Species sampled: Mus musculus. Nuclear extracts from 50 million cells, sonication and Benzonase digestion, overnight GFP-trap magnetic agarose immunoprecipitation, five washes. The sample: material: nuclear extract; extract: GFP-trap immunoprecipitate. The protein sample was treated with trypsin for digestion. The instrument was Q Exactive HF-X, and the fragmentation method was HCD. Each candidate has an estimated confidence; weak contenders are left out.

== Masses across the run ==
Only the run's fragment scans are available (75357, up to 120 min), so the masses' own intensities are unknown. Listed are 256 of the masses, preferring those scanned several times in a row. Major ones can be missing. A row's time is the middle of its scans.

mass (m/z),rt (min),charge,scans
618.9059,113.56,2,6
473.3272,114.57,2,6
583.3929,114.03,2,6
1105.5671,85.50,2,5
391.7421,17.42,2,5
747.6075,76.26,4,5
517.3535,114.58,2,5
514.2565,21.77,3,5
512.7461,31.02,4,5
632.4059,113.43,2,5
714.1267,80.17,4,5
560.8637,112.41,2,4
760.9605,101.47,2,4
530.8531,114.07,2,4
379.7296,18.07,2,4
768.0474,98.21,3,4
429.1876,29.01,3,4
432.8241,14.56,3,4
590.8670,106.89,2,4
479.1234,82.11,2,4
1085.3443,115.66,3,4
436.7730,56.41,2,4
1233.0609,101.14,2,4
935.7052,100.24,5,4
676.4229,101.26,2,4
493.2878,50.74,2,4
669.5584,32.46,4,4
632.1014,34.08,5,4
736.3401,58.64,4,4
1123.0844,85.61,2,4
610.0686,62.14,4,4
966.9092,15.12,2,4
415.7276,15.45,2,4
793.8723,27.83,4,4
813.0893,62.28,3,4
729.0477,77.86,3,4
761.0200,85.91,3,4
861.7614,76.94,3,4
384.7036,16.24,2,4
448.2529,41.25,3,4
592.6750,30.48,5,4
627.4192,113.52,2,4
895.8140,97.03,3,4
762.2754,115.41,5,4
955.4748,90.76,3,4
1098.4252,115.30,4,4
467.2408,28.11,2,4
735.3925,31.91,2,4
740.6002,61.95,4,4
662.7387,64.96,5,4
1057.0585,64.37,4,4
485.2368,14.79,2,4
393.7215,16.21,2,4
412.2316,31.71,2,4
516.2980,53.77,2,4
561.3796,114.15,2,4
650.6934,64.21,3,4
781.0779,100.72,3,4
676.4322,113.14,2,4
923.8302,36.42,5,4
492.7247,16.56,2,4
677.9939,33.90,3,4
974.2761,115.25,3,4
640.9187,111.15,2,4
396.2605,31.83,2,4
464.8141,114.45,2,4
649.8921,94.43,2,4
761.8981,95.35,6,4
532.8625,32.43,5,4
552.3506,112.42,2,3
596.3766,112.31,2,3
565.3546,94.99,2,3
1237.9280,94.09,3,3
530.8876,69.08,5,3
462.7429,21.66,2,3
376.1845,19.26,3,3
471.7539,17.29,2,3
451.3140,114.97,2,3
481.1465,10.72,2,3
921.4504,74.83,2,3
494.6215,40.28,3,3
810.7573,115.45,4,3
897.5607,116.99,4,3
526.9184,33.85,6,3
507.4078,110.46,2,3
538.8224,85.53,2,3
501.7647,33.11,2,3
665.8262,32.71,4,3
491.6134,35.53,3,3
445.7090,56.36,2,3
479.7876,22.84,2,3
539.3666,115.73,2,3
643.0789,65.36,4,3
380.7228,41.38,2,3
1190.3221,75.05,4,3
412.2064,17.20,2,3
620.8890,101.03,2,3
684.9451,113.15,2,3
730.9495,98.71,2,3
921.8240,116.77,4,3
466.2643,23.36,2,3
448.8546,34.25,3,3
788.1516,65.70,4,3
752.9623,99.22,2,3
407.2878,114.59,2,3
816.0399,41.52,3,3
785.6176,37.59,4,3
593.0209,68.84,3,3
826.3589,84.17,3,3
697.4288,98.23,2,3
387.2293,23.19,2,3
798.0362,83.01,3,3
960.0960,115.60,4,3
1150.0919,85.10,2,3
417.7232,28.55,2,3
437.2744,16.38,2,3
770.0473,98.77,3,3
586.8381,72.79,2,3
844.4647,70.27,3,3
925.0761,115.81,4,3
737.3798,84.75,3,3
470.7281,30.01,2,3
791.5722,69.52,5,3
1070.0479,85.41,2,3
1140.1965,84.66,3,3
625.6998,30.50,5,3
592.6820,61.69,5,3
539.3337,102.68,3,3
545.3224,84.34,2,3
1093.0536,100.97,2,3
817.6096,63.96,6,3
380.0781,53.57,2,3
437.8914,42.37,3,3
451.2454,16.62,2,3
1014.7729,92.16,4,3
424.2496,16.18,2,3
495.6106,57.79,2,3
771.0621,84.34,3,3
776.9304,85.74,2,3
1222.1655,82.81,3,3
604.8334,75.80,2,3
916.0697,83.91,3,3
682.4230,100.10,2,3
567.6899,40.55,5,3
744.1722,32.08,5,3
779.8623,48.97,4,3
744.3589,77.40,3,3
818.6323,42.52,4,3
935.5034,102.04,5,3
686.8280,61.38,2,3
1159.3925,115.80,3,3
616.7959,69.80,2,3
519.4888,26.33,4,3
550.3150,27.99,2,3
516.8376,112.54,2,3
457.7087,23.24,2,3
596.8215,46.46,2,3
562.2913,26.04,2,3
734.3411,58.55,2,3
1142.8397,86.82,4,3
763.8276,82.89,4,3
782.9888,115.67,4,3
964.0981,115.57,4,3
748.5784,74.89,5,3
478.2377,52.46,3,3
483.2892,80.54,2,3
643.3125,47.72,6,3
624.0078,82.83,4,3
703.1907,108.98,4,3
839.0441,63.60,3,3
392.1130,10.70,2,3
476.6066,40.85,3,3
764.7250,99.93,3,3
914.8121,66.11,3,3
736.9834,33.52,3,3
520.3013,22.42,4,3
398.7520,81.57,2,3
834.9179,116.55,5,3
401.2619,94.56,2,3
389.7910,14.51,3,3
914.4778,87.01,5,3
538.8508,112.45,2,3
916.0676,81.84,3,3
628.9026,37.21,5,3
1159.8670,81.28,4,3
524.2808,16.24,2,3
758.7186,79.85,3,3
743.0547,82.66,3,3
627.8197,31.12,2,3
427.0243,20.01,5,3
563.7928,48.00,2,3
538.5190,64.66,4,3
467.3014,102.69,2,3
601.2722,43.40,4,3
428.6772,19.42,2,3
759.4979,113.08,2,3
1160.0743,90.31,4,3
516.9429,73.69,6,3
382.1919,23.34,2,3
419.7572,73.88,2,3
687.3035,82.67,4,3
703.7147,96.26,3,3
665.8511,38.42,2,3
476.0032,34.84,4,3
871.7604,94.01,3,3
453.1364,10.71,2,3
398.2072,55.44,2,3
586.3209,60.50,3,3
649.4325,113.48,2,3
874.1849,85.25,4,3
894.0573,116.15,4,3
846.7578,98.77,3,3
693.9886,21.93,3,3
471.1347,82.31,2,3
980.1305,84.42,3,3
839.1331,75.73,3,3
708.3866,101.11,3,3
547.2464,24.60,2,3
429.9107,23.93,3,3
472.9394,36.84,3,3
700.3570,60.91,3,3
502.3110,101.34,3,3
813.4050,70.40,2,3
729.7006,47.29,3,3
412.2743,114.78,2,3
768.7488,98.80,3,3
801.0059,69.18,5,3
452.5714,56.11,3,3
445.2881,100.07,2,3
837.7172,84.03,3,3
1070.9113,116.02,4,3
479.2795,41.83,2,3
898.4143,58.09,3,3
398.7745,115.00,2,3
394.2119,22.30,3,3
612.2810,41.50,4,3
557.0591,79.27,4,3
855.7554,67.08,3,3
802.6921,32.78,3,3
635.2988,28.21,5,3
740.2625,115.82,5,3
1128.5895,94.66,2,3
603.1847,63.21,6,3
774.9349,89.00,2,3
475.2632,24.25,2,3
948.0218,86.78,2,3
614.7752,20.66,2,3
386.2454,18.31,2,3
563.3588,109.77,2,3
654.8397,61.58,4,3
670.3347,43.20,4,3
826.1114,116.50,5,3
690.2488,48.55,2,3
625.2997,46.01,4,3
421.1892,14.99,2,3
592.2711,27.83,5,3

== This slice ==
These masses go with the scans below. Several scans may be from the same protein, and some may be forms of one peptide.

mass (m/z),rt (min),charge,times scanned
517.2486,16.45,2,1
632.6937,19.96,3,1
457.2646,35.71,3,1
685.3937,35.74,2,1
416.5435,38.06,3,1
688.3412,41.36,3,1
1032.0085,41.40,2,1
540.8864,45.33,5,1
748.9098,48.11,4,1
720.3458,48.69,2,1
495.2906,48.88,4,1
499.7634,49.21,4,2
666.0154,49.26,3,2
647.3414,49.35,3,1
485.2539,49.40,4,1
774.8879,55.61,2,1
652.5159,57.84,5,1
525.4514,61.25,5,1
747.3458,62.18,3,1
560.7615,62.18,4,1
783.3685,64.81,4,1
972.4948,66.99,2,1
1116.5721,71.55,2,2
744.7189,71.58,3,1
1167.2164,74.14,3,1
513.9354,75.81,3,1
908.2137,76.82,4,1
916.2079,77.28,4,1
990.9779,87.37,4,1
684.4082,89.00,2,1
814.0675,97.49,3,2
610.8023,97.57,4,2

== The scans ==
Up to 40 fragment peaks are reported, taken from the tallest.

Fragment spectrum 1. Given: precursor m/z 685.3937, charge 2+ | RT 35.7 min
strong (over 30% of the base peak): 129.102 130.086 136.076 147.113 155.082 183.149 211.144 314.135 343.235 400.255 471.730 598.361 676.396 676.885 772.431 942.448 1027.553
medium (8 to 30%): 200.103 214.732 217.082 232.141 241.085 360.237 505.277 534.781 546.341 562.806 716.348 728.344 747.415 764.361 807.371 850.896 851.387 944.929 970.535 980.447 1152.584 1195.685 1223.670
Assignments:
* 147.113 = y1
* 343.235 = y3
* 400.255 = y4
* 598.361 = b6
* 772.431 = b8
* 970.535 = b10
* 1027.553 = b11
* 562.806 = b12 2+
* 1223.670 = b13
* 129.102 = y1-H2O
* 130.086 = y1-NH3
* 505.277 = b11-H2O 2+
* 1195.685 = a13
* 676.885 = prec-NH3 2+
* 155.082 = int. GP
Best hit: RTGLGLSSPTGPVK
Confidence: 0.90
From: SURP and G-patch domain-containing protein 1 (Sugp1, Q8CH02)

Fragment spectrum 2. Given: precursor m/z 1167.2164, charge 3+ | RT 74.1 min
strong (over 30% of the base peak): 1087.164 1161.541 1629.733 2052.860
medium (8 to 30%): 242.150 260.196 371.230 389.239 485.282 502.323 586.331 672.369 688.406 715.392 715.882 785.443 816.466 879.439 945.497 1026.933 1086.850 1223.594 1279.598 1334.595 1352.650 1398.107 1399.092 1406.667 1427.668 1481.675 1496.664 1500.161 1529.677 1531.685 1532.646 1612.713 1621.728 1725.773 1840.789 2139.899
Assignments:
* 260.196 = y2
* 389.239 = y3
* 502.323 = y4
* 688.406 = y5
* 816.466 = y6
* 945.497 = y7
* 1223.594 = y9
* 1352.650 = y10
* 1481.675 = y11
* 1725.773 = y13
* 1840.789 = y14
* 2052.860 = y16
* 1026.933 = y16 2+
* 2139.899 = y17
* 1531.685 = y25 2+
* 1629.733 = y27 2+
* 242.150 = b2
* 371.230 = y3-H2O
* 785.443 = b7-NH3
* 672.369 = b12-NH3 2+
* 715.392 = b13-H2O 2+
* 715.882 = b13-NH3 2+
* 879.439 = b16-NH3 2+
* 1398.107 = b24-NH3 2+
* 1161.541 = prec-NH3 3+
Best hit: QLPVAHRPSVFQSPDDDEEEDYEQWLEIK
Confidence: 0.99
From: SURP and G-patch domain-containing protein 1 (Sugp1, Q8CH02)

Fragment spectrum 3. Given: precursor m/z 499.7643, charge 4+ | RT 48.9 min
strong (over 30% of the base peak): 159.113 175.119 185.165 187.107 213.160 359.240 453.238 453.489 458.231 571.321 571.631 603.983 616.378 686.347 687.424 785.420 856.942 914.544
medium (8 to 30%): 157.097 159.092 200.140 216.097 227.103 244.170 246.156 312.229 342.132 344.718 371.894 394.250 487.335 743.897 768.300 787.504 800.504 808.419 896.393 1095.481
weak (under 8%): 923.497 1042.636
Assignments:
* 175.119 = y1
* 246.156 = y2
* 359.240 = y3
* 487.335 = y4
* 244.170 = y4 2+
* 616.378 = y5
* 800.504 = y7
* 914.544 = y8
* 1042.636 = y9
* 371.894 = y10 3+
* 743.897 = y13 2+
* 808.419 = y14 2+
* 856.942 = y15 2+
* 571.631 = y15 3+
* 603.983 = y16 3+
* 453.238 = y16 4+
* 187.107 = b2
* 159.113 = a2
* 200.140 = int. AK
* 227.103 = int. PE
* 342.132 = int. PED
* 453.489 = y16 4+ iso1
Best hit: VSPPEDEEAKNLAEKLAR
Confidence: 0.99
From: SURP and G-patch domain-containing protein 1 (Sugp1, Q8CH02)
Looks chimeric with: VIVDIPEGR (2+, m/z 499.29): b2 213.160, b3 312.229, y5 571.321, y6 686.347, y7 785.420

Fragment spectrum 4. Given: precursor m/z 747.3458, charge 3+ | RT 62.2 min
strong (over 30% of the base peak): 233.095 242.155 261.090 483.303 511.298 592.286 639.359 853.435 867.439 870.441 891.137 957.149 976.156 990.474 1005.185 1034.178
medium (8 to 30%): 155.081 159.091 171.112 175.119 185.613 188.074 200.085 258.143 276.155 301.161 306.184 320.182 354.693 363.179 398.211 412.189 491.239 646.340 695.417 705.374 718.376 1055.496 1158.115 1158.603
Assignments:
* 175.119 = y1
* 363.179 = y3
* 491.239 = y4
* 592.286 = y5
* 705.374 = y6
* 867.439 = y14 2+
* 990.474 = y16 2+
* 261.090 = b2
* 233.095 = a2
* 159.091 = imm. W
Best hit: MEMDKTREWAEQLTQMGR
Confidence: 0.90
From: SURP and G-patch domain-containing protein 1 (Sugp1, Q8CH02)

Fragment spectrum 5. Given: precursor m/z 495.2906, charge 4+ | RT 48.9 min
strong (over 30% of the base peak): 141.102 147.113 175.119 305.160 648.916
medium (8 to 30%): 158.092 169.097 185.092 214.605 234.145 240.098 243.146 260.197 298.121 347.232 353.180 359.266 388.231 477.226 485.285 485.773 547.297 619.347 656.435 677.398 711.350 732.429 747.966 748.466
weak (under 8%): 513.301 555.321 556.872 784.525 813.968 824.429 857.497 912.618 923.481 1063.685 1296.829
Assignments:
* 147.113 = y1
* 234.145 = y2
* 347.232 = y3
* 656.435 = y6
* 784.525 = y7
* 912.618 = y8
* 556.872 = y10 2+
* 1296.829 = y12
* 648.916 = y12 2+
* 747.966 = y14 2+
* 169.097 = b2
* 353.180 = b4
* 141.102 = a2
* 513.301 = int. PSSLK
* 748.466 = y14 2+ iso1
Best hit: APPSMPTPSSLKKPLVLSK
Confidence: 0.99
From: SURP and G-patch domain-containing protein 1 (Sugp1, Q8CH02)

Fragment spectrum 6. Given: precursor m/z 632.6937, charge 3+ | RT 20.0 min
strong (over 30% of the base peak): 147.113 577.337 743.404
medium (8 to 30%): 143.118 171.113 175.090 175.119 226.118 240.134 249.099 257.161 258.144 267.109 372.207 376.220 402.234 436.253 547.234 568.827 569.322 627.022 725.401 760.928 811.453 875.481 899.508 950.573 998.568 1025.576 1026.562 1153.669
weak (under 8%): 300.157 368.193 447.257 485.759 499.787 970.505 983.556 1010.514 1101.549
Assignments:
* 147.113 = y1
* 376.220 = y3
* 447.257 = y4
* 743.404 = y7
* 372.207 = y7 2+
* 436.253 = y8 2+
* 171.113 = b2
* 300.157 = b3
* 1025.576 = b9
* 1153.669 = b10
* 577.337 = b10 2+
* 725.401 = b13 2+
* 760.928 = b14 2+
* 811.453 = b15 2+
* 875.481 = b16 2+
* 257.161 = y2-H2O
* 258.144 = y2-NH3
* 568.827 = b10-NH3 2+
* 143.118 = a2
* 627.022 = prec-NH3 3+
* 226.118 = int. PQ
* 368.193 = int. PQAA
Best hit: VAEIRKEAQKPQAATQK
Confidence: 0.99
From: SURP and G-patch domain-containing protein 1 (Sugp1, Q8CH02)

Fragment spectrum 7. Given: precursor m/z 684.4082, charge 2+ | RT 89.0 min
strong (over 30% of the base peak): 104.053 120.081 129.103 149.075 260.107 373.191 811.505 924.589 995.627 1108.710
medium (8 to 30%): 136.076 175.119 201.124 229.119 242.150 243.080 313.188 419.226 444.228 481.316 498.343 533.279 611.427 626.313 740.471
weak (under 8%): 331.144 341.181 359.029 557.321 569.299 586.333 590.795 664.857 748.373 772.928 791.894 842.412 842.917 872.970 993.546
Assignments:
* 175.119 = y1
* 498.343 = y4
* 611.427 = y5
* 740.471 = y6
* 811.505 = y7
* 924.589 = y8
* 995.627 = y9
* 1108.710 = y10
* 260.107 = b2
* 373.191 = b3
* 444.228 = b4
* 481.316 = y4-NH3
* 243.080 = b2-NH3
* 242.150 = int. QL
* 313.188 = int. QLA
* 104.053 = imm. M
Best hit: MQLALAEIPLLR
Confidence: 0.99
From: Putative GTP-binding protein 6 (Gtpbp6, Q3U6U5)

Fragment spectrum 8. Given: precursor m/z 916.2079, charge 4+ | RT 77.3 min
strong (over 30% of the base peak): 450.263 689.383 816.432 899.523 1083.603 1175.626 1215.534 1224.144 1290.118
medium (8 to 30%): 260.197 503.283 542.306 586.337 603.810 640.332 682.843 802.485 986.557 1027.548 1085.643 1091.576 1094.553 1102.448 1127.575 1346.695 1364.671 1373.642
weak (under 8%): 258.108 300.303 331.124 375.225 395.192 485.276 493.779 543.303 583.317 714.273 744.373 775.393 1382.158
Assignments:
* 260.197 = y2
* 375.225 = y3
* 503.283 = y4
* 689.383 = y6
* 899.523 = y8
* 450.263 = y8 2+
* 986.557 = y9
* 493.779 = y9 2+
* 1083.603 = y10
* 542.306 = y10 2+
* 1091.576 = y20 2+
* 1175.626 = y22 2+
* 1224.144 = y23 2+
* 816.432 = y23 3+
* 1290.118 = b23 2+
* 1382.158 = b25 2+
* 485.276 = y4-H2O
* 1373.642 = b25-NH3 2+
* 395.192 = int. PPAE
* 640.332 = int. PLSVQD
Best hit: W[+31.9898]GPEEDKVELPPAELAQRDIDASPSPLSVQDLK
Confidence: 0.25
Close rivals: something unlisted - 0.75
From: SURP and G-patch domain-containing protein 1 (Sugp1, Q8CH02), if the peptide is right

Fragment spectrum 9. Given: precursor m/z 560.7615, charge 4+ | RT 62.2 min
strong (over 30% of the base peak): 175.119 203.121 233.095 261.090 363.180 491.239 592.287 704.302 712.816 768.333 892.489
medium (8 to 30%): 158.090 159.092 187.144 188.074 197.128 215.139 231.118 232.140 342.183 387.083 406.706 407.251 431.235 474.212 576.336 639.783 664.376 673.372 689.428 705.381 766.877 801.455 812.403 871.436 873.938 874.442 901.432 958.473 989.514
Same neutral mass as scan 4, in a different charge state and at about the same time. Shared peaks include scan 4's b2, y1, y3, y4 and y5.
Assignments:
* 175.119 = y1
* 232.140 = y2
* 363.180 = y3
* 491.239 = y4
* 592.287 = y5
* 261.090 = b2
* 639.783 = b10 2+
* 704.302 = b11 2+
* 768.333 = b12 2+
* 158.090 = y1-NH3
* 474.212 = y4-NH3
* 233.095 = a2
* 187.144 = int. LT-CO
* 197.128 = int. LT-H2O
* 215.139 = int. LT
* 159.092 = imm. W
Best hit: MEMDKTREWAEQLTQMGR
Confidence: 0.99
From: SURP and G-patch domain-containing protein 1 (Sugp1, Q8CH02)

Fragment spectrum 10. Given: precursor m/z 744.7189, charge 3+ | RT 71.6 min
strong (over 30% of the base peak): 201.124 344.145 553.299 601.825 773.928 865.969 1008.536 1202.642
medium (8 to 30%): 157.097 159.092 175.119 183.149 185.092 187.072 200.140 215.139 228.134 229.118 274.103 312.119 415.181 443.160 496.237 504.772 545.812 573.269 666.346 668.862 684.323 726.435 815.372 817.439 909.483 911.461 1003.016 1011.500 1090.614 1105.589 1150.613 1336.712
Assignments:
* 496.237 = y4
* 666.346 = y6
* 1150.613 = y10
* 1336.712 = y12
* 668.862 = y12 2+
* 773.928 = y14 2+
* 817.439 = y15 2+
* 865.969 = y16 2+
* 909.483 = y17 2+
* 229.118 = b2
* 344.145 = b3
* 415.181 = b4
* 201.124 = a2
* 157.097 = int. SP-CO
* 185.092 = int. SP
* 187.072 = int. DA
* 200.140 = int. VQ-CO
* 228.134 = int. VQ
* 274.103 = int. DAS
Best hit: DIDASPSPLSVQDLKGLGYEK
Confidence: 0.99
From: SURP and G-patch domain-containing protein 1 (Sugp1, Q8CH02)

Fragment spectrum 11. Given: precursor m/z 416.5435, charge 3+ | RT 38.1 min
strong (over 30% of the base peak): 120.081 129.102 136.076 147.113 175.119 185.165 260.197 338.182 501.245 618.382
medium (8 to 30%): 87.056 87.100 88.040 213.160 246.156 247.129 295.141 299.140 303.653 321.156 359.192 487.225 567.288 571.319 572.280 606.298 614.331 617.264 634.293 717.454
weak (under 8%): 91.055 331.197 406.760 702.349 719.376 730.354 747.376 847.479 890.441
Assignments:
* 175.119 = y1
* 338.182 = y2
* 501.245 = y3
* 614.331 = y4
* 890.441 = y6
* 567.288 = y8 2+
* 487.225 = b4
* 634.293 = b5
* 747.376 = b6
* 321.156 = y2-NH3
* 617.264 = b5-NH3
* 730.354 = b6-NH3
* 87.056 = a1
* 606.298 = a5
* 120.081 = imm. F
* 136.076 = imm. Y
Best hit: NSREFLYYR
Confidence: 0.99
From: SURP and G-patch domain-containing protein 1 (Sugp1, Q8CH02)

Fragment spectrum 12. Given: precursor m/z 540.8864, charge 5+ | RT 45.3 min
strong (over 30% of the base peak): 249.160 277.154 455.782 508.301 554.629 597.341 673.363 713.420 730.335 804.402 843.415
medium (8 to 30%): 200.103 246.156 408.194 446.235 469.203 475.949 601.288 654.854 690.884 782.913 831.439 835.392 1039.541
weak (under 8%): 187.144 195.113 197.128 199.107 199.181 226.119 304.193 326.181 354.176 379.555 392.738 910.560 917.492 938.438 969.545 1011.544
Assignments:
* 910.560 = y8
* 455.782 = y8 2+
* 304.193 = y8 3+
* 379.555 = y10 3+
* 597.341 = y11 2+
* 654.854 = y12 2+
* 782.913 = y16 2+
* 831.439 = y17 2+
* 554.629 = y17 3+
* 601.288 = b5
* 730.335 = b6
* 843.415 = b7
* 1039.541 = b9
* 1011.544 = a9
* 200.103 = int. AGA
* 226.119 = int. PGA
* 354.176 = int. PGAGA
* 469.203 = int. PGAGAD
Best hit: RESEVELPVPGAGADGPEPGLSKRPR
Confidence: 0.90
From: RNA binding protein fox-1 homolog 2 (Rbfox2, Q8BP71)
Looks chimeric with: YIMLNPSSR (2+, m/z 540.78): b2 277.154, b3 408.194, y4 446.235, y6 673.363, y7 804.402, y8 917.492

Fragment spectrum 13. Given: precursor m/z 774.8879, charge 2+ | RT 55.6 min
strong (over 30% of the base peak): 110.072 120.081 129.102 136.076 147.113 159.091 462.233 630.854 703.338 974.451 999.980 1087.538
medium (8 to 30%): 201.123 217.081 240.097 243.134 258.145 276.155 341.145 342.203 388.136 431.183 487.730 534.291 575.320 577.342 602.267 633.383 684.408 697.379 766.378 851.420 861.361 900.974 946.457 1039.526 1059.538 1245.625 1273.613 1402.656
Assignments:
* 147.113 = y1
* 276.155 = y2
* 462.233 = y3
* 575.320 = y4
* 602.267 = b5
* 861.361 = b7
* 431.183 = b7 2+
* 974.451 = b8
* 487.730 = b8 2+
* 1087.538 = b9
* 1273.613 = b10
* 1402.656 = b11
* 129.102 = y1-H2O
* 258.145 = y2-H2O
* 946.457 = a8
* 1059.538 = a9
* 1245.625 = a10
* 766.378 = prec-NH3 2+
* 159.091 = imm. W
Best hit: RAMQDMQLLWEK
Confidence: 0.99
From: SURP and G-patch domain-containing protein 1 (Sugp1, Q8CH02)

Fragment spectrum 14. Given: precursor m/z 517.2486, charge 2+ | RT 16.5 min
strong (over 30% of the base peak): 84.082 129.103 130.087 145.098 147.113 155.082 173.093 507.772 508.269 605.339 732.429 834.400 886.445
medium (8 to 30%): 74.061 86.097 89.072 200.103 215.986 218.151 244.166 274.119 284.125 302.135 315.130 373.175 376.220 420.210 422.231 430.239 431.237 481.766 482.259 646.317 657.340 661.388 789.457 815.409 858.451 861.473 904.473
Assignments:
* 430.239 = y4
* 646.317 = y6
* 834.400 = y8
* 200.103 = b2
* 284.125 = b3-NH3
* 74.061 = imm. T
Best hit: AQTSTDSAPR
Confidence: 0.90
From: SURP and G-patch domain-containing protein 1 (Sugp1, Q8CH02)
Looks chimeric with: ATEAIKESGK (2+, m/z 517.28): y1 147.113, b2 173.093, b3 302.135, b4 373.175, y4 420.210, y6 661.388, y7 732.429, y8 861.473

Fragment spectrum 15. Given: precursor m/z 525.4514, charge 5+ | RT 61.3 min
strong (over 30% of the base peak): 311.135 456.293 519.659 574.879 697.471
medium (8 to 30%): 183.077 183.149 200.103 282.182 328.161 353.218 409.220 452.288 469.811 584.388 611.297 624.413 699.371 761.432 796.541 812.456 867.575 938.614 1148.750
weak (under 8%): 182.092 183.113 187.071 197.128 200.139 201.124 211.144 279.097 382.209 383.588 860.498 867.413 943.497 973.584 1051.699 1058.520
Assignments:
* 699.371 = y5
* 812.456 = y6
* 943.497 = y7
* 1058.520 = y8
* 611.297 = y9 2+
* 353.218 = b3-NH3
* 867.413 = b7-NH3
Best hit: QLKEQQEMQQMYDMIMQHKR
Confidence: 0.90
From: SURP and G-patch domain-containing protein 1 (Sugp1, Q8CH02)
Looks chimeric with: QAQVPLAAVIKPLAR (3+, m/z 525.66): b2 200.103, b3 328.161, y4 456.293, y5 584.388, y6 697.471, y7 796.541, y8 867.575, y9 938.614, y10 1051.699, y11 1148.750

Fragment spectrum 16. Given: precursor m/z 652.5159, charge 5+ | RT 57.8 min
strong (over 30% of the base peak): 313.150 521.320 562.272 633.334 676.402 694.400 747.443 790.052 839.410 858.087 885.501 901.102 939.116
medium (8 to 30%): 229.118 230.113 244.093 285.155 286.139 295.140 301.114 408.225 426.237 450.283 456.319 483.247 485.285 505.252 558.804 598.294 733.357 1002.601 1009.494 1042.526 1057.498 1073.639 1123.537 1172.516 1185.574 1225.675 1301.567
Assignments:
* 450.283 = y3
* 521.320 = y4
* 1057.498 = y8
* 1172.516 = y9
* 1301.567 = y10
* 733.357 = y18 3+
* 790.052 = y20 3+
* 858.087 = y22 3+
* 939.116 = y25 3+
* 230.113 = b3
* 633.334 = y5-NH3
* 313.150 = b4-H2O
* 426.237 = b5-H2O
* 598.294 = b7-H2O
* 229.118 = int. ID
* 244.093 = int. DGA
* 286.139 = int. IDG
* 301.114 = int. DGAG
Best hit: GATTIDGAGFGIDRPAELSKEDDEYEAFRK
Confidence: 0.90
From: SURP and G-patch domain-containing protein 1 (Sugp1, Q8CH02)

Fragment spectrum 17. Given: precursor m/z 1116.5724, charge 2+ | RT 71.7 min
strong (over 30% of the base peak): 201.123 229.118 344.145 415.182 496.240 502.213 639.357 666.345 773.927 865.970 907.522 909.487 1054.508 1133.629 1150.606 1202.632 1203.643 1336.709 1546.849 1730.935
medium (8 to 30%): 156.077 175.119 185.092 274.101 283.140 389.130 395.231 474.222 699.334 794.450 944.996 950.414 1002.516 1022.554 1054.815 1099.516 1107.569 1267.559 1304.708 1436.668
The same neutral mass as scan 10, at another charge and at about the same time. Shared peaks include that scan's b4, y4, y6, y10, y12, y14 2+, y16 2+ and y17 2+.
Assignments:
* 496.240 = y4
* 666.345 = y6
* 907.522 = y8
* 1022.554 = y9
* 1150.606 = y10
* 1336.709 = y12
* 1546.849 = y14
* 773.927 = y14 2+
* 1730.935 = y16
* 865.970 = y16 2+
* 909.487 = y17 2+
* 944.996 = y18 2+
* 1002.516 = y19 2+
* 229.118 = b2
* 344.145 = b3
* 415.182 = b4
* 502.213 = b5
* 201.123 = a2
* 474.222 = a5
* 1107.569 = prec-H2O 2+
* 185.092 = int. SP
* 274.101 = int. DAS
* 395.231 = int. PSPL
Best hit: DIDASPSPLSVQDLKGLGYEK
Confidence: 0.99
From: SURP and G-patch domain-containing protein 1 (Sugp1, Q8CH02)

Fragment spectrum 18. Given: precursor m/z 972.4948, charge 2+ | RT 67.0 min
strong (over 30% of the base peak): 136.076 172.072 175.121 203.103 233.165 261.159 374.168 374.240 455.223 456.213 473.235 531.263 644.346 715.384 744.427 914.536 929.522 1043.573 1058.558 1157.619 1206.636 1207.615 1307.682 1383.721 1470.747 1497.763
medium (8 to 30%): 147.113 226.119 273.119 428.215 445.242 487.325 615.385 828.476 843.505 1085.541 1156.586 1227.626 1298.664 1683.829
Assignments:
* 175.121 = y1
* 531.263 = y4
* 644.346 = y5
* 715.384 = y6
* 929.522 = y8
* 1058.558 = y9
* 1157.619 = y10
* 1383.721 = y12
* 1497.763 = y14
* 1683.829 = y16
* 261.159 = b2
* 233.165 = a2
Best hit: FIADGGPEVETIALQNNR
Confidence: 0.99
From: SURP and G-patch domain-containing protein 1 (Sugp1, Q8CH02)
Looks chimeric with: TTGNVYTYEAVEQLNIK (2+, m/z 971.99): y1 147.113, b2 203.103, b4 374.168, y3 374.240, b5 473.235, y4 487.325, y5 615.385, y6 744.427, y8 914.536, y9 1043.573, y10 1206.636, y11 1307.682, y12 1470.747

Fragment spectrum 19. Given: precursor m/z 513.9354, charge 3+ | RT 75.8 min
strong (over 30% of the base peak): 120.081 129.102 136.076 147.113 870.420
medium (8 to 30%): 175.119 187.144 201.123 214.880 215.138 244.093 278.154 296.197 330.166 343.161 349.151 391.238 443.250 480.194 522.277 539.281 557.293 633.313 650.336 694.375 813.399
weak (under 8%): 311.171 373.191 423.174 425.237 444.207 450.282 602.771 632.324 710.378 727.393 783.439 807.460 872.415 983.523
Assignments:
* 147.113 = y1
* 278.154 = y2
* 391.238 = y3
* 522.277 = y4
* 650.336 = y5
* 813.399 = y6
* 870.420 = y7
* 215.138 = b2
* 443.250 = b4
* 557.293 = b5
* 727.393 = b7
* 129.102 = y1-H2O
* 633.313 = y5-NH3
* 296.197 = b3-H2O
* 425.237 = b4-H2O
* 539.281 = b5-H2O
* 710.378 = b7-NH3
* 187.144 = a2
* 201.123 = int. TV
* 244.093 = int. EN
* 330.166 = int. TVE
* 343.161 = int. VEN
* 349.151 = int. GYQ
* 373.191 = int. QML
* 444.207 = int. TVEN
* 480.194 = int. GYQM
* 136.076 = imm. Y
Best hit: LTVENIGYQMLMK
Confidence: 0.99
From: SURP and G-patch domain-containing protein 1 (Sugp1, Q8CH02)

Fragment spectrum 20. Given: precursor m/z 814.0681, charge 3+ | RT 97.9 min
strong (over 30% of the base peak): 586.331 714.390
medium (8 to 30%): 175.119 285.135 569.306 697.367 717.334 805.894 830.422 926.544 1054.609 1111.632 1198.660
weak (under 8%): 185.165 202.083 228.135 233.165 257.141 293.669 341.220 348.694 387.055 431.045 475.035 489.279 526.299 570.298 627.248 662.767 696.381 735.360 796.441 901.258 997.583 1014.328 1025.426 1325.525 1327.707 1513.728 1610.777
Assignments:
* 1513.728 = y12
* 1610.777 = y13
* 805.894 = y13 2+
* 285.135 = b2
* 717.334 = b6
* 830.422 = b7
* 257.141 = a2
Best hit: HFIGDFLPPDELEKFMETFK
Confidence: 0.60
Close rivals: something unlisted - 0.40
From: SURP and G-patch domain-containing protein 1 (Sugp1, Q8CH02), if the peptide is right

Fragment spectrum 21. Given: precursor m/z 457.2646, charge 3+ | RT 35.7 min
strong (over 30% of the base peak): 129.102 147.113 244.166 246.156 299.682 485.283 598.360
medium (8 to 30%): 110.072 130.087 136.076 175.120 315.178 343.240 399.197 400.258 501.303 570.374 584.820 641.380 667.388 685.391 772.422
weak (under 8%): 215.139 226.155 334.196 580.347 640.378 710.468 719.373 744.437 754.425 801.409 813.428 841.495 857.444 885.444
Same neutral mass as scan 1, at another charge and at about the same time. Recurring here: that scan's b6, b8, y1, y3 and y4.
Assignments:
* 147.113 = y1
* 343.240 = y3
* 400.258 = y4
* 501.303 = y5
* 315.178 = b3
* 485.283 = b5
* 598.360 = b6
* 299.682 = b6 2+
* 685.391 = b7
* 772.422 = b8
* 129.102 = y1-H2O
* 130.087 = y1-NH3
* 580.347 = b6-H2O
* 667.388 = b7-H2O
* 334.196 = b7-H2O 2+
* 754.425 = b8-H2O
* 570.374 = a6
* 744.437 = a8
Best hit: RTGLGLSSPTGPVK
Confidence: 0.98
From: SURP and G-patch domain-containing protein 1 (Sugp1, Q8CH02)

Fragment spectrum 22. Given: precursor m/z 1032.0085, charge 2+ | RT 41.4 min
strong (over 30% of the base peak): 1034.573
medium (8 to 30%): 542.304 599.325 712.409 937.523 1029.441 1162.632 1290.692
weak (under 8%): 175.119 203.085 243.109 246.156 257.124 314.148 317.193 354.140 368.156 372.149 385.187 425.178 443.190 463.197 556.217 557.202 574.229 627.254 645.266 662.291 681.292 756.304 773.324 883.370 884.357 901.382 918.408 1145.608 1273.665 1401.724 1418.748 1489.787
Assignments:
* 175.119 = y1
* 246.156 = y2
* 317.193 = y3
* 542.304 = y6
* 599.325 = y7
* 712.409 = y8
* 937.523 = y10
* 1034.573 = y11
* 1162.632 = y12
* 1290.692 = y13
* 1418.748 = y14
* 1489.787 = y15
* 203.085 = b2
* 574.229 = b6
* 645.266 = b7
* 773.324 = b8
* 901.382 = b9
* 1029.441 = b10
* 1145.608 = y12-NH3
* 1273.665 = y13-NH3
* 1401.724 = y14-NH3
* 556.217 = b6-H2O
* 557.202 = b6-NH3
* 627.254 = b7-H2O
* 756.304 = b8-NH3
* 883.370 = b9-H2O
* 884.357 = b9-NH3
* 243.109 = int. GGQ
* 257.124 = int. QQ
* 314.148 = int. GGQA
* 372.149 = int. EGGQ
Best hit: MAEGGQAQQQPPQLGPGAAAR
Confidence: 0.99
From: RNA binding protein fox-1 homolog 2 (Rbfox2, Q8BP71)

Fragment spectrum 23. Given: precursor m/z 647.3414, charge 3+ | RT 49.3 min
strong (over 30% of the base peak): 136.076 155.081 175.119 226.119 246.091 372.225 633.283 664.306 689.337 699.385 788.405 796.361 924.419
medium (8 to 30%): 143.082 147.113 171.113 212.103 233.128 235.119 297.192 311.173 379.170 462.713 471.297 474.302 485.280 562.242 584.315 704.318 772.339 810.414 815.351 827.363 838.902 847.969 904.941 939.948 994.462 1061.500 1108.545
Assignments:
* 147.113 = y1
* 474.302 = y4
* 847.969 = y14 2+
* 246.091 = b2
Best hit: MNMNILHQEELIAQKK
Confidence: 0.60
Close rivals: something unlisted - 0.40
From: SURP and G-patch domain-containing protein 1 (Sugp1, Q8CH02), if the peptide is right
Looks chimeric with: FSREEFPTLQAAGDQDK (3+, m/z 646.98): y6 633.283, y7 704.318, b6 796.361, b8 994.462

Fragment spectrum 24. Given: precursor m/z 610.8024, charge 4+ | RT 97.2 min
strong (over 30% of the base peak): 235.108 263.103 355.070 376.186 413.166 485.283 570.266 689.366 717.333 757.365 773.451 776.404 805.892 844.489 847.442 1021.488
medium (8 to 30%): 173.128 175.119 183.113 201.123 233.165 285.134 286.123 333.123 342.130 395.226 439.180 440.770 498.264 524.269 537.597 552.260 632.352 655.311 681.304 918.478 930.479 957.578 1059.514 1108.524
Assignments:
* 395.226 = y3
* 524.269 = y4
* 655.311 = y5
* 930.479 = y7
* 1059.514 = y8
* 757.365 = y12 2+
* 805.892 = y13 2+
* 537.597 = y13 3+
* 285.134 = b2
* 570.266 = b5
* 717.333 = b6
* 552.260 = b5-H2O
* 342.130 = int. PDE
* 376.186 = int. DFL
* 439.180 = int. PPDE
* 681.304 = int. PPDELE
Best hit: HFIGDFLPPDELEKFMETFK
Confidence: 0.99
From: SURP and G-patch domain-containing protein 1 (Sugp1, Q8CH02)

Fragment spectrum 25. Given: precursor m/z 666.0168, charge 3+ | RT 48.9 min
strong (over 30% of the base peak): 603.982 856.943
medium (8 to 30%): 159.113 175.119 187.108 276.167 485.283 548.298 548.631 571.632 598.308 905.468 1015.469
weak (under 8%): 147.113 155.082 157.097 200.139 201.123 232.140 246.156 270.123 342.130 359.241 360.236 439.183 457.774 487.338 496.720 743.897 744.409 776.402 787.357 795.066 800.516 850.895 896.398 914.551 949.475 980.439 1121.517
The same neutral mass as scan 3, in a different charge state and at about the same time. The peaks in common include that scan's y2, y3, y4, y8, y13 2+, y15 2+, y15 3+ and y16 3+.
Assignments:
* 175.119 = y1
* 246.156 = y2
* 359.241 = y3
* 487.338 = y4
* 914.551 = y8
* 457.774 = y8 2+
* 743.897 = y13 2+
* 856.943 = y15 2+
* 571.632 = y15 3+
* 905.468 = y16 2+
* 603.982 = y16 3+
* 187.108 = b2
* 159.113 = a2
* 342.130 = int. PED
* 439.183 = int. PPED
Best hit: VSPPEDEEAKNLAEKLAR
Confidence: 0.90
From: SURP and G-patch domain-containing protein 1 (Sugp1, Q8CH02)

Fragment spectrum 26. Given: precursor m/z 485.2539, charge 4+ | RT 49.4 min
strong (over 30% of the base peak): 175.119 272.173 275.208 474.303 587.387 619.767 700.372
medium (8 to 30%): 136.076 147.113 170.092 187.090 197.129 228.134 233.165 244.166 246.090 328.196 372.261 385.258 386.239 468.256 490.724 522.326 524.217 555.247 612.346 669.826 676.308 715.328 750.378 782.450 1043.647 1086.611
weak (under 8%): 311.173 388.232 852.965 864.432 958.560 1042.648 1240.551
Assignments: no ion series assigned
Best hit: no confident match

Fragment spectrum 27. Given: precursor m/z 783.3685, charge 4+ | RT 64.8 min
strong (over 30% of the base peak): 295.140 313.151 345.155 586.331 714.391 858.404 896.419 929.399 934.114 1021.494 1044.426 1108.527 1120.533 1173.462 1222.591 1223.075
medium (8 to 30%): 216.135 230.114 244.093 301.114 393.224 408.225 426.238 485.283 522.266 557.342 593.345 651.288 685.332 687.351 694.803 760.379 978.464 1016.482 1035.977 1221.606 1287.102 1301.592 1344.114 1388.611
Relative to scan 16, the neutral mass is about 128.10 Da lighter. Shared peaks include that scan's b3. Shifted by that mass, divided by the ion's charge: scan 16's y4 to 393.224 (y3 here), y8 to 929.399 (y7 here), y9 to 1044.426 (y8 here), y10 to 1173.462 (y9 here), y25 3+ to 896.419 (y24 3+ here).
Assignments:
* 393.224 = y3
* 522.266 = y4
* 685.332 = y5
* 929.399 = y7
* 1044.426 = y8
* 1173.462 = y9
* 651.288 = y10 2+
* 1388.611 = y11
* 694.803 = y11 2+
* 1120.533 = y19 2+
* 1222.591 = y21 2+
* 1344.114 = y24 2+
* 896.419 = y24 3+
* 934.114 = y25 3+
* 230.114 = b3
* 313.151 = b4-H2O
* 426.238 = b5-H2O
* 216.135 = int. SK
* 244.093 = int. DGA
* 301.114 = int. DGAG
Best hit: GATTIDGAGFGIDRPAELSKEDDEYEAFR
Confidence: 0.90
From: SURP and G-patch domain-containing protein 1 (Sugp1, Q8CH02)

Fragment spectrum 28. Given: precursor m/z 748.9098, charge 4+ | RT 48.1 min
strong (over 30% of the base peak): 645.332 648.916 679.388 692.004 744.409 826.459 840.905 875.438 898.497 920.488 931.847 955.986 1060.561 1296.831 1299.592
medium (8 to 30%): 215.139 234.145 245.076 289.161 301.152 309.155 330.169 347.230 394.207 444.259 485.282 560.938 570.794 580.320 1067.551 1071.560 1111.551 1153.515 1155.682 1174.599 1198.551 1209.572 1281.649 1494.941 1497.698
Compared with scan 5, the neutral mass is about 1014.48 Da heavier. The peaks in common include scan 5's y2, y3, y12 and y12 2+.
Assignments:
* 234.145 = y2
* 347.230 = y3
* 1296.831 = y12
* 648.916 = y12 2+
* 1494.941 = y14
* 931.847 = y27 3+
* 301.152 = b3
* 920.488 = b27 3+
* 215.139 = y4-NH3 2+
* 744.409 = prec-H2O 4+
Best hit: AQTSTDSAPRAPPSMPTPSSLKKPLVLSK
Confidence: 0.60
Close rivals: something unlisted - 0.40
From: SURP and G-patch domain-containing protein 1 (Sugp1, Q8CH02), if the peptide is right

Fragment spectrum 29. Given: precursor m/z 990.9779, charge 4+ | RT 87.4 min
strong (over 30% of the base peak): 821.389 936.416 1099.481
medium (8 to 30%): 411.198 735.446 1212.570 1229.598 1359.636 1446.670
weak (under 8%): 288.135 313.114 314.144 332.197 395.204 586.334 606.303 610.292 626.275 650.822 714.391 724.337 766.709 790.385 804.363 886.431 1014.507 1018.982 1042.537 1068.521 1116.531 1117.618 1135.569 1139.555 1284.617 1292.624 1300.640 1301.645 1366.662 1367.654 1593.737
Assignments:
* 395.204 = y3
* 610.292 = y5
* 724.337 = y6
* 821.389 = y7
* 411.198 = y7 2+
* 936.416 = y8
* 1099.481 = y9
* 1212.570 = y10
* 1359.636 = y11
* 1446.670 = y12
* 1593.737 = y13
* 1366.662 = y23 2+
* 332.197 = b3
* 886.431 = b9
* 1116.531 = b11
* 1229.598 = b12
* 1300.640 = b13
* 1301.645 = b24 2+
* 804.363 = y7-NH3
* 1292.624 = b24-H2O 2+
* 314.144 = int. NQA
Best hit: FIADGGPEVETIALQNNRENQAFSFLYDPNSQGYR
Confidence: 0.90
From: SURP and G-patch domain-containing protein 1 (Sugp1, Q8CH02)

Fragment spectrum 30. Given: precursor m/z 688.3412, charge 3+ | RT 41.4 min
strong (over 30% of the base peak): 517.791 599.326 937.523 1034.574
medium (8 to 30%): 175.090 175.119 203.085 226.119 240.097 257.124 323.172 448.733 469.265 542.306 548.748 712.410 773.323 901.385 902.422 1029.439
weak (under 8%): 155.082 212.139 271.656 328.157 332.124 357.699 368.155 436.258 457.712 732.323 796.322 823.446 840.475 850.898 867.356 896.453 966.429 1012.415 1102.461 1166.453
The same neutral mass as scan 22, in a different charge state and at about the same time. Shared peaks include scan 22's b9, b10, y1, y6, y7, y8, y10 and y11.
Assignments:
* 175.119 = y1
* 542.306 = y6
* 271.656 = y6 2+
* 599.326 = y7
* 712.410 = y8
* 840.475 = y9
* 937.523 = y10
* 469.265 = y10 2+
* 1034.574 = y11
* 517.791 = y11 2+
* 203.085 = b2
* 332.124 = b3
* 773.323 = b8
* 901.385 = b9
* 1029.439 = b10
* 823.446 = y9-NH3
* 1012.415 = b10-NH3
* 175.090 = a2
* 155.082 = int. GP
* 226.119 = int. QP
* 257.124 = int. QQ
* 323.172 = int. QPP
* 436.258 = int. PPQL
Best hit: MAEGGQAQQQPPQLGPGAAAR
Confidence: 0.99
From: RNA binding protein fox-1 homolog 2 (Rbfox2, Q8BP71)

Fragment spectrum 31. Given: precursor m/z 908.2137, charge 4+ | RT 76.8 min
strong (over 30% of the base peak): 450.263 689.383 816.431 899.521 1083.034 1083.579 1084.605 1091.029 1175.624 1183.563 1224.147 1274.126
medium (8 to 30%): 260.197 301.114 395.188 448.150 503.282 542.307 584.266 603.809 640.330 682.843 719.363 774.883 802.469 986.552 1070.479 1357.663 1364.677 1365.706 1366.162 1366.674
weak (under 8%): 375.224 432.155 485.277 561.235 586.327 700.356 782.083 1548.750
Assignments:
* 260.197 = y2
* 375.224 = y3
* 503.282 = y4
* 689.383 = y6
* 802.469 = y7
* 899.521 = y8
* 450.263 = y8 2+
* 986.552 = y9
* 542.307 = y10 2+
* 1175.624 = y22 2+
* 1224.147 = y23 2+
* 816.431 = y23 3+
* 1070.479 = b9
* 1183.563 = b10
* 1274.126 = b23 2+
* 1366.162 = b25 2+
* 485.277 = y4-H2O
* 1357.663 = b25-NH3 2+
* 640.330 = int. PLSVQD
* 1366.674 = b25 2+ iso1
Best hit: WGPEEDKVELPPAELAQRDIDASPSPLSVQDLK
Confidence: 0.90
From: SURP and G-patch domain-containing protein 1 (Sugp1, Q8CH02)

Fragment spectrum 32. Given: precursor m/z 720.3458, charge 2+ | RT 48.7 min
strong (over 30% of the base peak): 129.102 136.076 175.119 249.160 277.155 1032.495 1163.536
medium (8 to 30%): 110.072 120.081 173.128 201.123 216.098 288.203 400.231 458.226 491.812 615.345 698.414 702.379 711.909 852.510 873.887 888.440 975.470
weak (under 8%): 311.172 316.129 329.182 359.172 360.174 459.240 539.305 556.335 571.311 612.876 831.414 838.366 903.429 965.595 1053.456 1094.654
Assignments:
* 175.119 = y1
* 288.203 = y2
* 615.345 = y5
* 702.379 = y6
* 831.414 = y7
* 888.440 = y8
* 975.470 = y9
* 1032.495 = y10
* 1163.536 = y11
* 277.155 = b2
* 249.160 = a2
* 136.076 = imm. Y
Best hit: YIMGSGESPTELR
Confidence: 0.99
From: Putative GTP-binding protein 6 (Gtpbp6, Q3U6U5)
Looks chimeric with: NTLELITVRPQR (2+, m/z 720.42): b2 216.098, b3 329.182, y3 400.231, b4 458.226, y4 556.335, b5 571.311

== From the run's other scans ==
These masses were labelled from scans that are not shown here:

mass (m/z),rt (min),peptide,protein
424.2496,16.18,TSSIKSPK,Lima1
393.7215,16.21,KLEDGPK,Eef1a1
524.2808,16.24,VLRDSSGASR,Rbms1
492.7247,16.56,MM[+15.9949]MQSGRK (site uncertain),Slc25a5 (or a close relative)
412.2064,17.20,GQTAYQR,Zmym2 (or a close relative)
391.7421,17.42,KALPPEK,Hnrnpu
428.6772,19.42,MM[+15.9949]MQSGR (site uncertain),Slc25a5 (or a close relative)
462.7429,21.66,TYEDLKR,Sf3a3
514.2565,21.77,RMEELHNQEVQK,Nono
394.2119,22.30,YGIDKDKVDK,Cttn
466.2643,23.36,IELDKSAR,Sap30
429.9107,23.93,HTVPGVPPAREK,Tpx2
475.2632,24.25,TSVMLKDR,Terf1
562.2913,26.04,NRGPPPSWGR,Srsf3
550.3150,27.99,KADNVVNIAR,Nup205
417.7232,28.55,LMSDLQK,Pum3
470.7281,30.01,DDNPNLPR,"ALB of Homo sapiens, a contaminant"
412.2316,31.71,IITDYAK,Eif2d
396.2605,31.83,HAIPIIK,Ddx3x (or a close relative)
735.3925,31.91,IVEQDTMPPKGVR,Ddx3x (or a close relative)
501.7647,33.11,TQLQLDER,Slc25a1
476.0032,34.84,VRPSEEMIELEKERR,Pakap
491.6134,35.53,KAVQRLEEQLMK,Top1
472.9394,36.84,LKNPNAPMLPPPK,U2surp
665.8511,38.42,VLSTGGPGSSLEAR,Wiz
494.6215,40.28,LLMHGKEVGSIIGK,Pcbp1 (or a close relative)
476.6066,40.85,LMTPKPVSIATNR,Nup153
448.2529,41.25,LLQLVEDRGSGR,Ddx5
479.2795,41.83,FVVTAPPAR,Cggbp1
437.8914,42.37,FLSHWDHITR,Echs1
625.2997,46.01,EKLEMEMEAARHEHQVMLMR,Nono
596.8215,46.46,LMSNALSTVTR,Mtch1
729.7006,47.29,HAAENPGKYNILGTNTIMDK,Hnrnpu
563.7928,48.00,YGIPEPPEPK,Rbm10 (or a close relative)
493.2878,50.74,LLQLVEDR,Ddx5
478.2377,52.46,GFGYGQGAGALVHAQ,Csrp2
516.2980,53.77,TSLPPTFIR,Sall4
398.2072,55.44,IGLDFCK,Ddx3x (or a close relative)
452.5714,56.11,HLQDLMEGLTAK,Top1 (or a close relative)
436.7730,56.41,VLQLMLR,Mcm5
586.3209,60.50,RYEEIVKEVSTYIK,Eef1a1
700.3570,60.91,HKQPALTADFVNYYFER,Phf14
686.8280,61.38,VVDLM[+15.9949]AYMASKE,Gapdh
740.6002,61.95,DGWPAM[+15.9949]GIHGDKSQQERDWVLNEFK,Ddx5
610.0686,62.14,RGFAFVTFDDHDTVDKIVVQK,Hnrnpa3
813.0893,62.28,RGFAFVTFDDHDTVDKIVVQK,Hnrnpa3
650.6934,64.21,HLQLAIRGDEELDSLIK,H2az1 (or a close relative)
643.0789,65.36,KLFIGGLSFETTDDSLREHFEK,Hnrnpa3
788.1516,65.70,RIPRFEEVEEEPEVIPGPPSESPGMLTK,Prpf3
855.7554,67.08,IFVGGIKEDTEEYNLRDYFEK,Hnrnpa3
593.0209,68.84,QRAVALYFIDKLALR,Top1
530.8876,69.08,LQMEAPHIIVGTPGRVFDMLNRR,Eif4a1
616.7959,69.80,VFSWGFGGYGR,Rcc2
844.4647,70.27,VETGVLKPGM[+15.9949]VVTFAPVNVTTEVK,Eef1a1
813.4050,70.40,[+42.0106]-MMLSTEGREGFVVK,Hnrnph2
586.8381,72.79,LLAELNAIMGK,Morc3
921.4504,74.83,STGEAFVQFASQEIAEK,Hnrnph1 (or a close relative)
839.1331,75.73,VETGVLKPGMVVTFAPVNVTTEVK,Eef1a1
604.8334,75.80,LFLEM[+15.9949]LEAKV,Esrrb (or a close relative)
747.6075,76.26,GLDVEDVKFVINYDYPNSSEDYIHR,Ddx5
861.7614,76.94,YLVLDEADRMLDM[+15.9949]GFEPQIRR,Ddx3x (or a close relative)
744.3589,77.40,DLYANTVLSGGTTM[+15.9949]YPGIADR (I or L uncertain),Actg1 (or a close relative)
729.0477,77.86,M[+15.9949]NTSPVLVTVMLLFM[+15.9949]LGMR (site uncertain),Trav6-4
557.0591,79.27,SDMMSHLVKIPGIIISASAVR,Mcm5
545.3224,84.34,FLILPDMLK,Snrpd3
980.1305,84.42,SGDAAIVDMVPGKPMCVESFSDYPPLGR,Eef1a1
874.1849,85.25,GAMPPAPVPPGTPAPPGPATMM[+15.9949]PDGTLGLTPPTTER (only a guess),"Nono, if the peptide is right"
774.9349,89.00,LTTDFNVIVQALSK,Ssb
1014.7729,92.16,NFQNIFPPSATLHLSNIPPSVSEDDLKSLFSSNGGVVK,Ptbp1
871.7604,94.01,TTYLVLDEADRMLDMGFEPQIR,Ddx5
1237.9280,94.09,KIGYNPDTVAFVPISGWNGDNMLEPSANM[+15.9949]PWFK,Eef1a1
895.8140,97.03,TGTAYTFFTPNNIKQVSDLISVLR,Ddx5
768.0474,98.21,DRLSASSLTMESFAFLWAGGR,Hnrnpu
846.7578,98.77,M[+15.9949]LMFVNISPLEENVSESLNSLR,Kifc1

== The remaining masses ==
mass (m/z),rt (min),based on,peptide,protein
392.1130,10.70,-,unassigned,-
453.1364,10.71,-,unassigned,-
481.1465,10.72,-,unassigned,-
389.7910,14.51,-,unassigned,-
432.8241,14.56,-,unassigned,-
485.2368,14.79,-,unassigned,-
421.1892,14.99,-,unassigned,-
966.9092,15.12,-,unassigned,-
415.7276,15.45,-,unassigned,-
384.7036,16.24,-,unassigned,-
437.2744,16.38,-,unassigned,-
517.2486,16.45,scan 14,AQTSTDSAPR,Sugp1
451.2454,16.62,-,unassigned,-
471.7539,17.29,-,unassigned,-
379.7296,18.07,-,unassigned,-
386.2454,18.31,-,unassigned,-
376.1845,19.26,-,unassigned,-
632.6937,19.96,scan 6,VAEIRKEAQKPQAATQK,Sugp1
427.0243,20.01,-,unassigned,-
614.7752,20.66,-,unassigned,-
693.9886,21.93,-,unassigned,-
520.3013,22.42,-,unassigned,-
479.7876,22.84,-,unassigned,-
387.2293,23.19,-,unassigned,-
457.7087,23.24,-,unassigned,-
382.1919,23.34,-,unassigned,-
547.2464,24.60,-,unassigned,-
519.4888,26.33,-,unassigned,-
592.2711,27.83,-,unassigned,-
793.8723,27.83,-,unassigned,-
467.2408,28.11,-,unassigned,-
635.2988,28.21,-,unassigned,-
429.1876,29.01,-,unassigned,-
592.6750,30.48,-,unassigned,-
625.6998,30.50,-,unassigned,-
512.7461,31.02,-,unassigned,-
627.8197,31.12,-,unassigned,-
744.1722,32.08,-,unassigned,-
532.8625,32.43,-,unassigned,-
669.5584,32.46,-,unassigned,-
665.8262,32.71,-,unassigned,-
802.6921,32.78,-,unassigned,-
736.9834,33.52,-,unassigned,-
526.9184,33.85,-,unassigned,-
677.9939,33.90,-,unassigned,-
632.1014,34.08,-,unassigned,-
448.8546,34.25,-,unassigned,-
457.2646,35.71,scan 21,RTGLGLSSPTGPVK,Sugp1
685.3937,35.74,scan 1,RTGLGLSSPTGPVK,Sugp1
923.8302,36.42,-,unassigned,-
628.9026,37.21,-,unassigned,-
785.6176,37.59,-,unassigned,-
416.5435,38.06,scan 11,NSREFLYYR,Sugp1
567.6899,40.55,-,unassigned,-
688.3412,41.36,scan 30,MAEGGQAQQQPPQLGPGAAAR,Rbfox2
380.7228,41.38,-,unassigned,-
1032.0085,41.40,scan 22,MAEGGQAQQQPPQLGPGAAAR,Rbfox2
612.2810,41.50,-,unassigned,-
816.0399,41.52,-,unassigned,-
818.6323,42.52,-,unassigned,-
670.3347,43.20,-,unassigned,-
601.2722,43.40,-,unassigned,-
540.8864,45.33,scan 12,RESEVELPVPGAGADGPEPGLSKRPR,Rbfox2
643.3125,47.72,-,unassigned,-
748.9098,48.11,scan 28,AQTSTDSAPRAPPSMPTPSSLKKPLVLSK (uncertain),"Sugp1, if the peptide is right"
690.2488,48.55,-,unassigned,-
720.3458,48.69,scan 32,YIMGSGESPTELR,Gtpbp6
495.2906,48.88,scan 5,APPSMPTPSSLKKPLVLSK,Sugp1
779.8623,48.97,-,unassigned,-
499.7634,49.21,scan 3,VSPPEDEEAKNLAEKLAR,Sugp1
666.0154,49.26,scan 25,VSPPEDEEAKNLAEKLAR,Sugp1
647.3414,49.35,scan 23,MNMNILHQEELIAQKK (uncertain),"Sugp1, if the peptide is right"
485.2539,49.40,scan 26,unassigned,-
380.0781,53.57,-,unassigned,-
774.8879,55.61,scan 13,RAMQDMQLLWEK,Sugp1
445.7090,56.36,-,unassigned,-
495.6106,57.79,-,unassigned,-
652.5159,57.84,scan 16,GATTIDGAGFGIDRPAELSKEDDEYEAFRK,Sugp1
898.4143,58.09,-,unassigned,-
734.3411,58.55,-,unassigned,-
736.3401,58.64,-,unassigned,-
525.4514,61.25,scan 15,QLKEQQEMQQMYDMIMQHKR,Sugp1
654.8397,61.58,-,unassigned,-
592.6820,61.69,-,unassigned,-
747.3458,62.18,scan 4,MEMDKTREWAEQLTQMGR,Sugp1
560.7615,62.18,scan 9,MEMDKTREWAEQLTQMGR,Sugp1
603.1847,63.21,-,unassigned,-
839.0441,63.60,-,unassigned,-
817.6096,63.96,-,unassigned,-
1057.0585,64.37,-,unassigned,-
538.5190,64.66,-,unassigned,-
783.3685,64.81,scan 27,GATTIDGAGFGIDRPAELSKEDDEYEAFR,Sugp1
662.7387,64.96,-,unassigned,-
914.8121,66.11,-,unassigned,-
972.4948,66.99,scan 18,FIADGGPEVETIALQNNR,Sugp1
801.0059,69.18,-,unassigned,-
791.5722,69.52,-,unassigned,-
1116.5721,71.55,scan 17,DIDASPSPLSVQDLKGLGYEK,Sugp1
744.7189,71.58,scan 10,DIDASPSPLSVQDLKGLGYEK,Sugp1
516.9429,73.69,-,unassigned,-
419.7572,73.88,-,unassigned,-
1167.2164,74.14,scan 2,QLPVAHRPSVFQSPDDDEEEDYEQWLEIK,Sugp1
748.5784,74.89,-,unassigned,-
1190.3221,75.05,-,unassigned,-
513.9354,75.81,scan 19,LTVENIGYQMLMK,Sugp1
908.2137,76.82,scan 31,WGPEEDKVELPPAELAQRDIDASPSPLSVQDLK,Sugp1
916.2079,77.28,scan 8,W[+31.9898]GPEEDKVELPPAELAQRDIDASPSPLSVQDLK (only a guess),"Sugp1, if the peptide is right"
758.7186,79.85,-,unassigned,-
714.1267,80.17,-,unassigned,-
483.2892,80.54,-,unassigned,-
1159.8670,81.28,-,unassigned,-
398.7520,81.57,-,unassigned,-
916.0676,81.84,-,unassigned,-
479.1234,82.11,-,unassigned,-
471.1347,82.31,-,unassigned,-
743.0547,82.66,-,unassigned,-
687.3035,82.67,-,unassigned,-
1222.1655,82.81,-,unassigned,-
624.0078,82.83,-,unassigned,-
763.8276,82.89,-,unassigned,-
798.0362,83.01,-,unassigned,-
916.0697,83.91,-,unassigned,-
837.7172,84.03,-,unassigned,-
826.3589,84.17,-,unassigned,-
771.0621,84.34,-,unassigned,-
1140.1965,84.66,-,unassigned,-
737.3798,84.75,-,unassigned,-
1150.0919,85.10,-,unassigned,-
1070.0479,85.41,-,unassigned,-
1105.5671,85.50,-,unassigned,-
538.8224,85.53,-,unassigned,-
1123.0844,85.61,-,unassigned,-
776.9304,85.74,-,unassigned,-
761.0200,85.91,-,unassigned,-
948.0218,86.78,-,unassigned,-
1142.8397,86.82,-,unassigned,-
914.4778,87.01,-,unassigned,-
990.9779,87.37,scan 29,FIADGGPEVETIALQNNRENQAFSFLYDPNSQGYR,Sugp1
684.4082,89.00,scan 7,MQLALAEIPLLR,Gtpbp6
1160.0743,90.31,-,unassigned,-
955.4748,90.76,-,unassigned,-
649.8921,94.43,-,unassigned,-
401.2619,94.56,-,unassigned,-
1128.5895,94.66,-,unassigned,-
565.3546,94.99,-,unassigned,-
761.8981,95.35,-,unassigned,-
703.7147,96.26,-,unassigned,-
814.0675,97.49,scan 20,HFIGDFLPPDELEKFMETFK (uncertain),"Sugp1, if the peptide is right"
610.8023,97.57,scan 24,HFIGDFLPPDELEKFMETFK,Sugp1
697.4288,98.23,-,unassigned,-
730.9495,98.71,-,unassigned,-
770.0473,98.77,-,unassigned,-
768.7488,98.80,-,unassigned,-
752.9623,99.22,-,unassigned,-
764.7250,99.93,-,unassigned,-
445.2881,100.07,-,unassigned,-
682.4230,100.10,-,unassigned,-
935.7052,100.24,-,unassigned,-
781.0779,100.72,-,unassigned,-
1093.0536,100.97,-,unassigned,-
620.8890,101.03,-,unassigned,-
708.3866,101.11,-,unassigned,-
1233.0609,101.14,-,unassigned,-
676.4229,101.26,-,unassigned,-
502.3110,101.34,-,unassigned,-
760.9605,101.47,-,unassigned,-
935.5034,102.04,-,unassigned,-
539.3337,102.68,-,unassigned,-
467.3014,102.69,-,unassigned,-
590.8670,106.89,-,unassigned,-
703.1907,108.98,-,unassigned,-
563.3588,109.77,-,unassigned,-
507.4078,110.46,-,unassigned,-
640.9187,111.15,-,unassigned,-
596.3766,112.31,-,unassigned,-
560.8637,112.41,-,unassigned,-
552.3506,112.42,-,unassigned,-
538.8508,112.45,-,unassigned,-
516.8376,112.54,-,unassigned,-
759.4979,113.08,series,"probably an ethoxylated polymer, one of a series with steps of C2H4O",-
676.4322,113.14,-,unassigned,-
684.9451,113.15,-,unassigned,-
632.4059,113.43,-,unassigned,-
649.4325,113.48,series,"probably an ethoxylated polymer, one of a series with steps of C2H4O",-
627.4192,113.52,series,"probably an ethoxylated polymer, one of a series with steps of C2H4O",-
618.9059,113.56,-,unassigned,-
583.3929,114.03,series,"probably an ethoxylated polymer, one of a series with steps of C2H4O",-
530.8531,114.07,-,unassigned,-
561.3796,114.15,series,"probably an ethoxylated polymer, one of a series with steps of C2H4O",-
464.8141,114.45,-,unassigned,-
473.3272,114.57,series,"probably an ethoxylated polymer, one of a series with steps of C2H4O",-
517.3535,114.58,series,"probably an ethoxylated polymer, one of a series with steps of C2H4O",-
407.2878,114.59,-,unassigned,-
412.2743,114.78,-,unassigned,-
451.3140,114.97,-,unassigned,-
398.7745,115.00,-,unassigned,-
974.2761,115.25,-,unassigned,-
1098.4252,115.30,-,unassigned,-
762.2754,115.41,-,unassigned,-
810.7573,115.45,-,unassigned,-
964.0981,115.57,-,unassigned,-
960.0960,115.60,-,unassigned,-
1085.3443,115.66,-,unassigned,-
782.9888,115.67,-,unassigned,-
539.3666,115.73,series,"probably an ethoxylated polymer, one of a series with steps of C2H4O",-
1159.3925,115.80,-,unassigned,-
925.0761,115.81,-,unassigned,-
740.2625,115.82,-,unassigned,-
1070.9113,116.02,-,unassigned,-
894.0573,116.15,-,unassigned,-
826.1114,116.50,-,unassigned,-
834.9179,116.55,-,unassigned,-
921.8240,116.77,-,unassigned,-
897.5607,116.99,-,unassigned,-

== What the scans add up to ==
- Scans 1, 2, 3, 4, 5, 6, 9, 10, 11, 13, 14, 15, 16, 17, 18, 19, 21, 24, 25, 27, 29 and 31: 18 peptides of SURP and G-patch domain-containing protein 1 (Sugp1, Q8CH02). These scans cover residues 98-140, 147-175, 223-231, 234-303, 385-423, 442-472, 501-518, 521-540, 558-570 and 593-622 of its 643 residues. Scans 8, 20, 23 and 28 may belong here too.
- Scans 7 and 32: 2 peptides of Putative GTP-binding protein 6 (Gtpbp6, Q3U6U5). These scans cover residues 208-219 and 238-250 of its 514 residues.
- Scans 12, 22 and 30: 2 peptides of RNA binding protein fox-1 homolog 2 (Rbfox2, Q8BP71). These scans cover residues 1-21 and 25-50 of its 449 residues.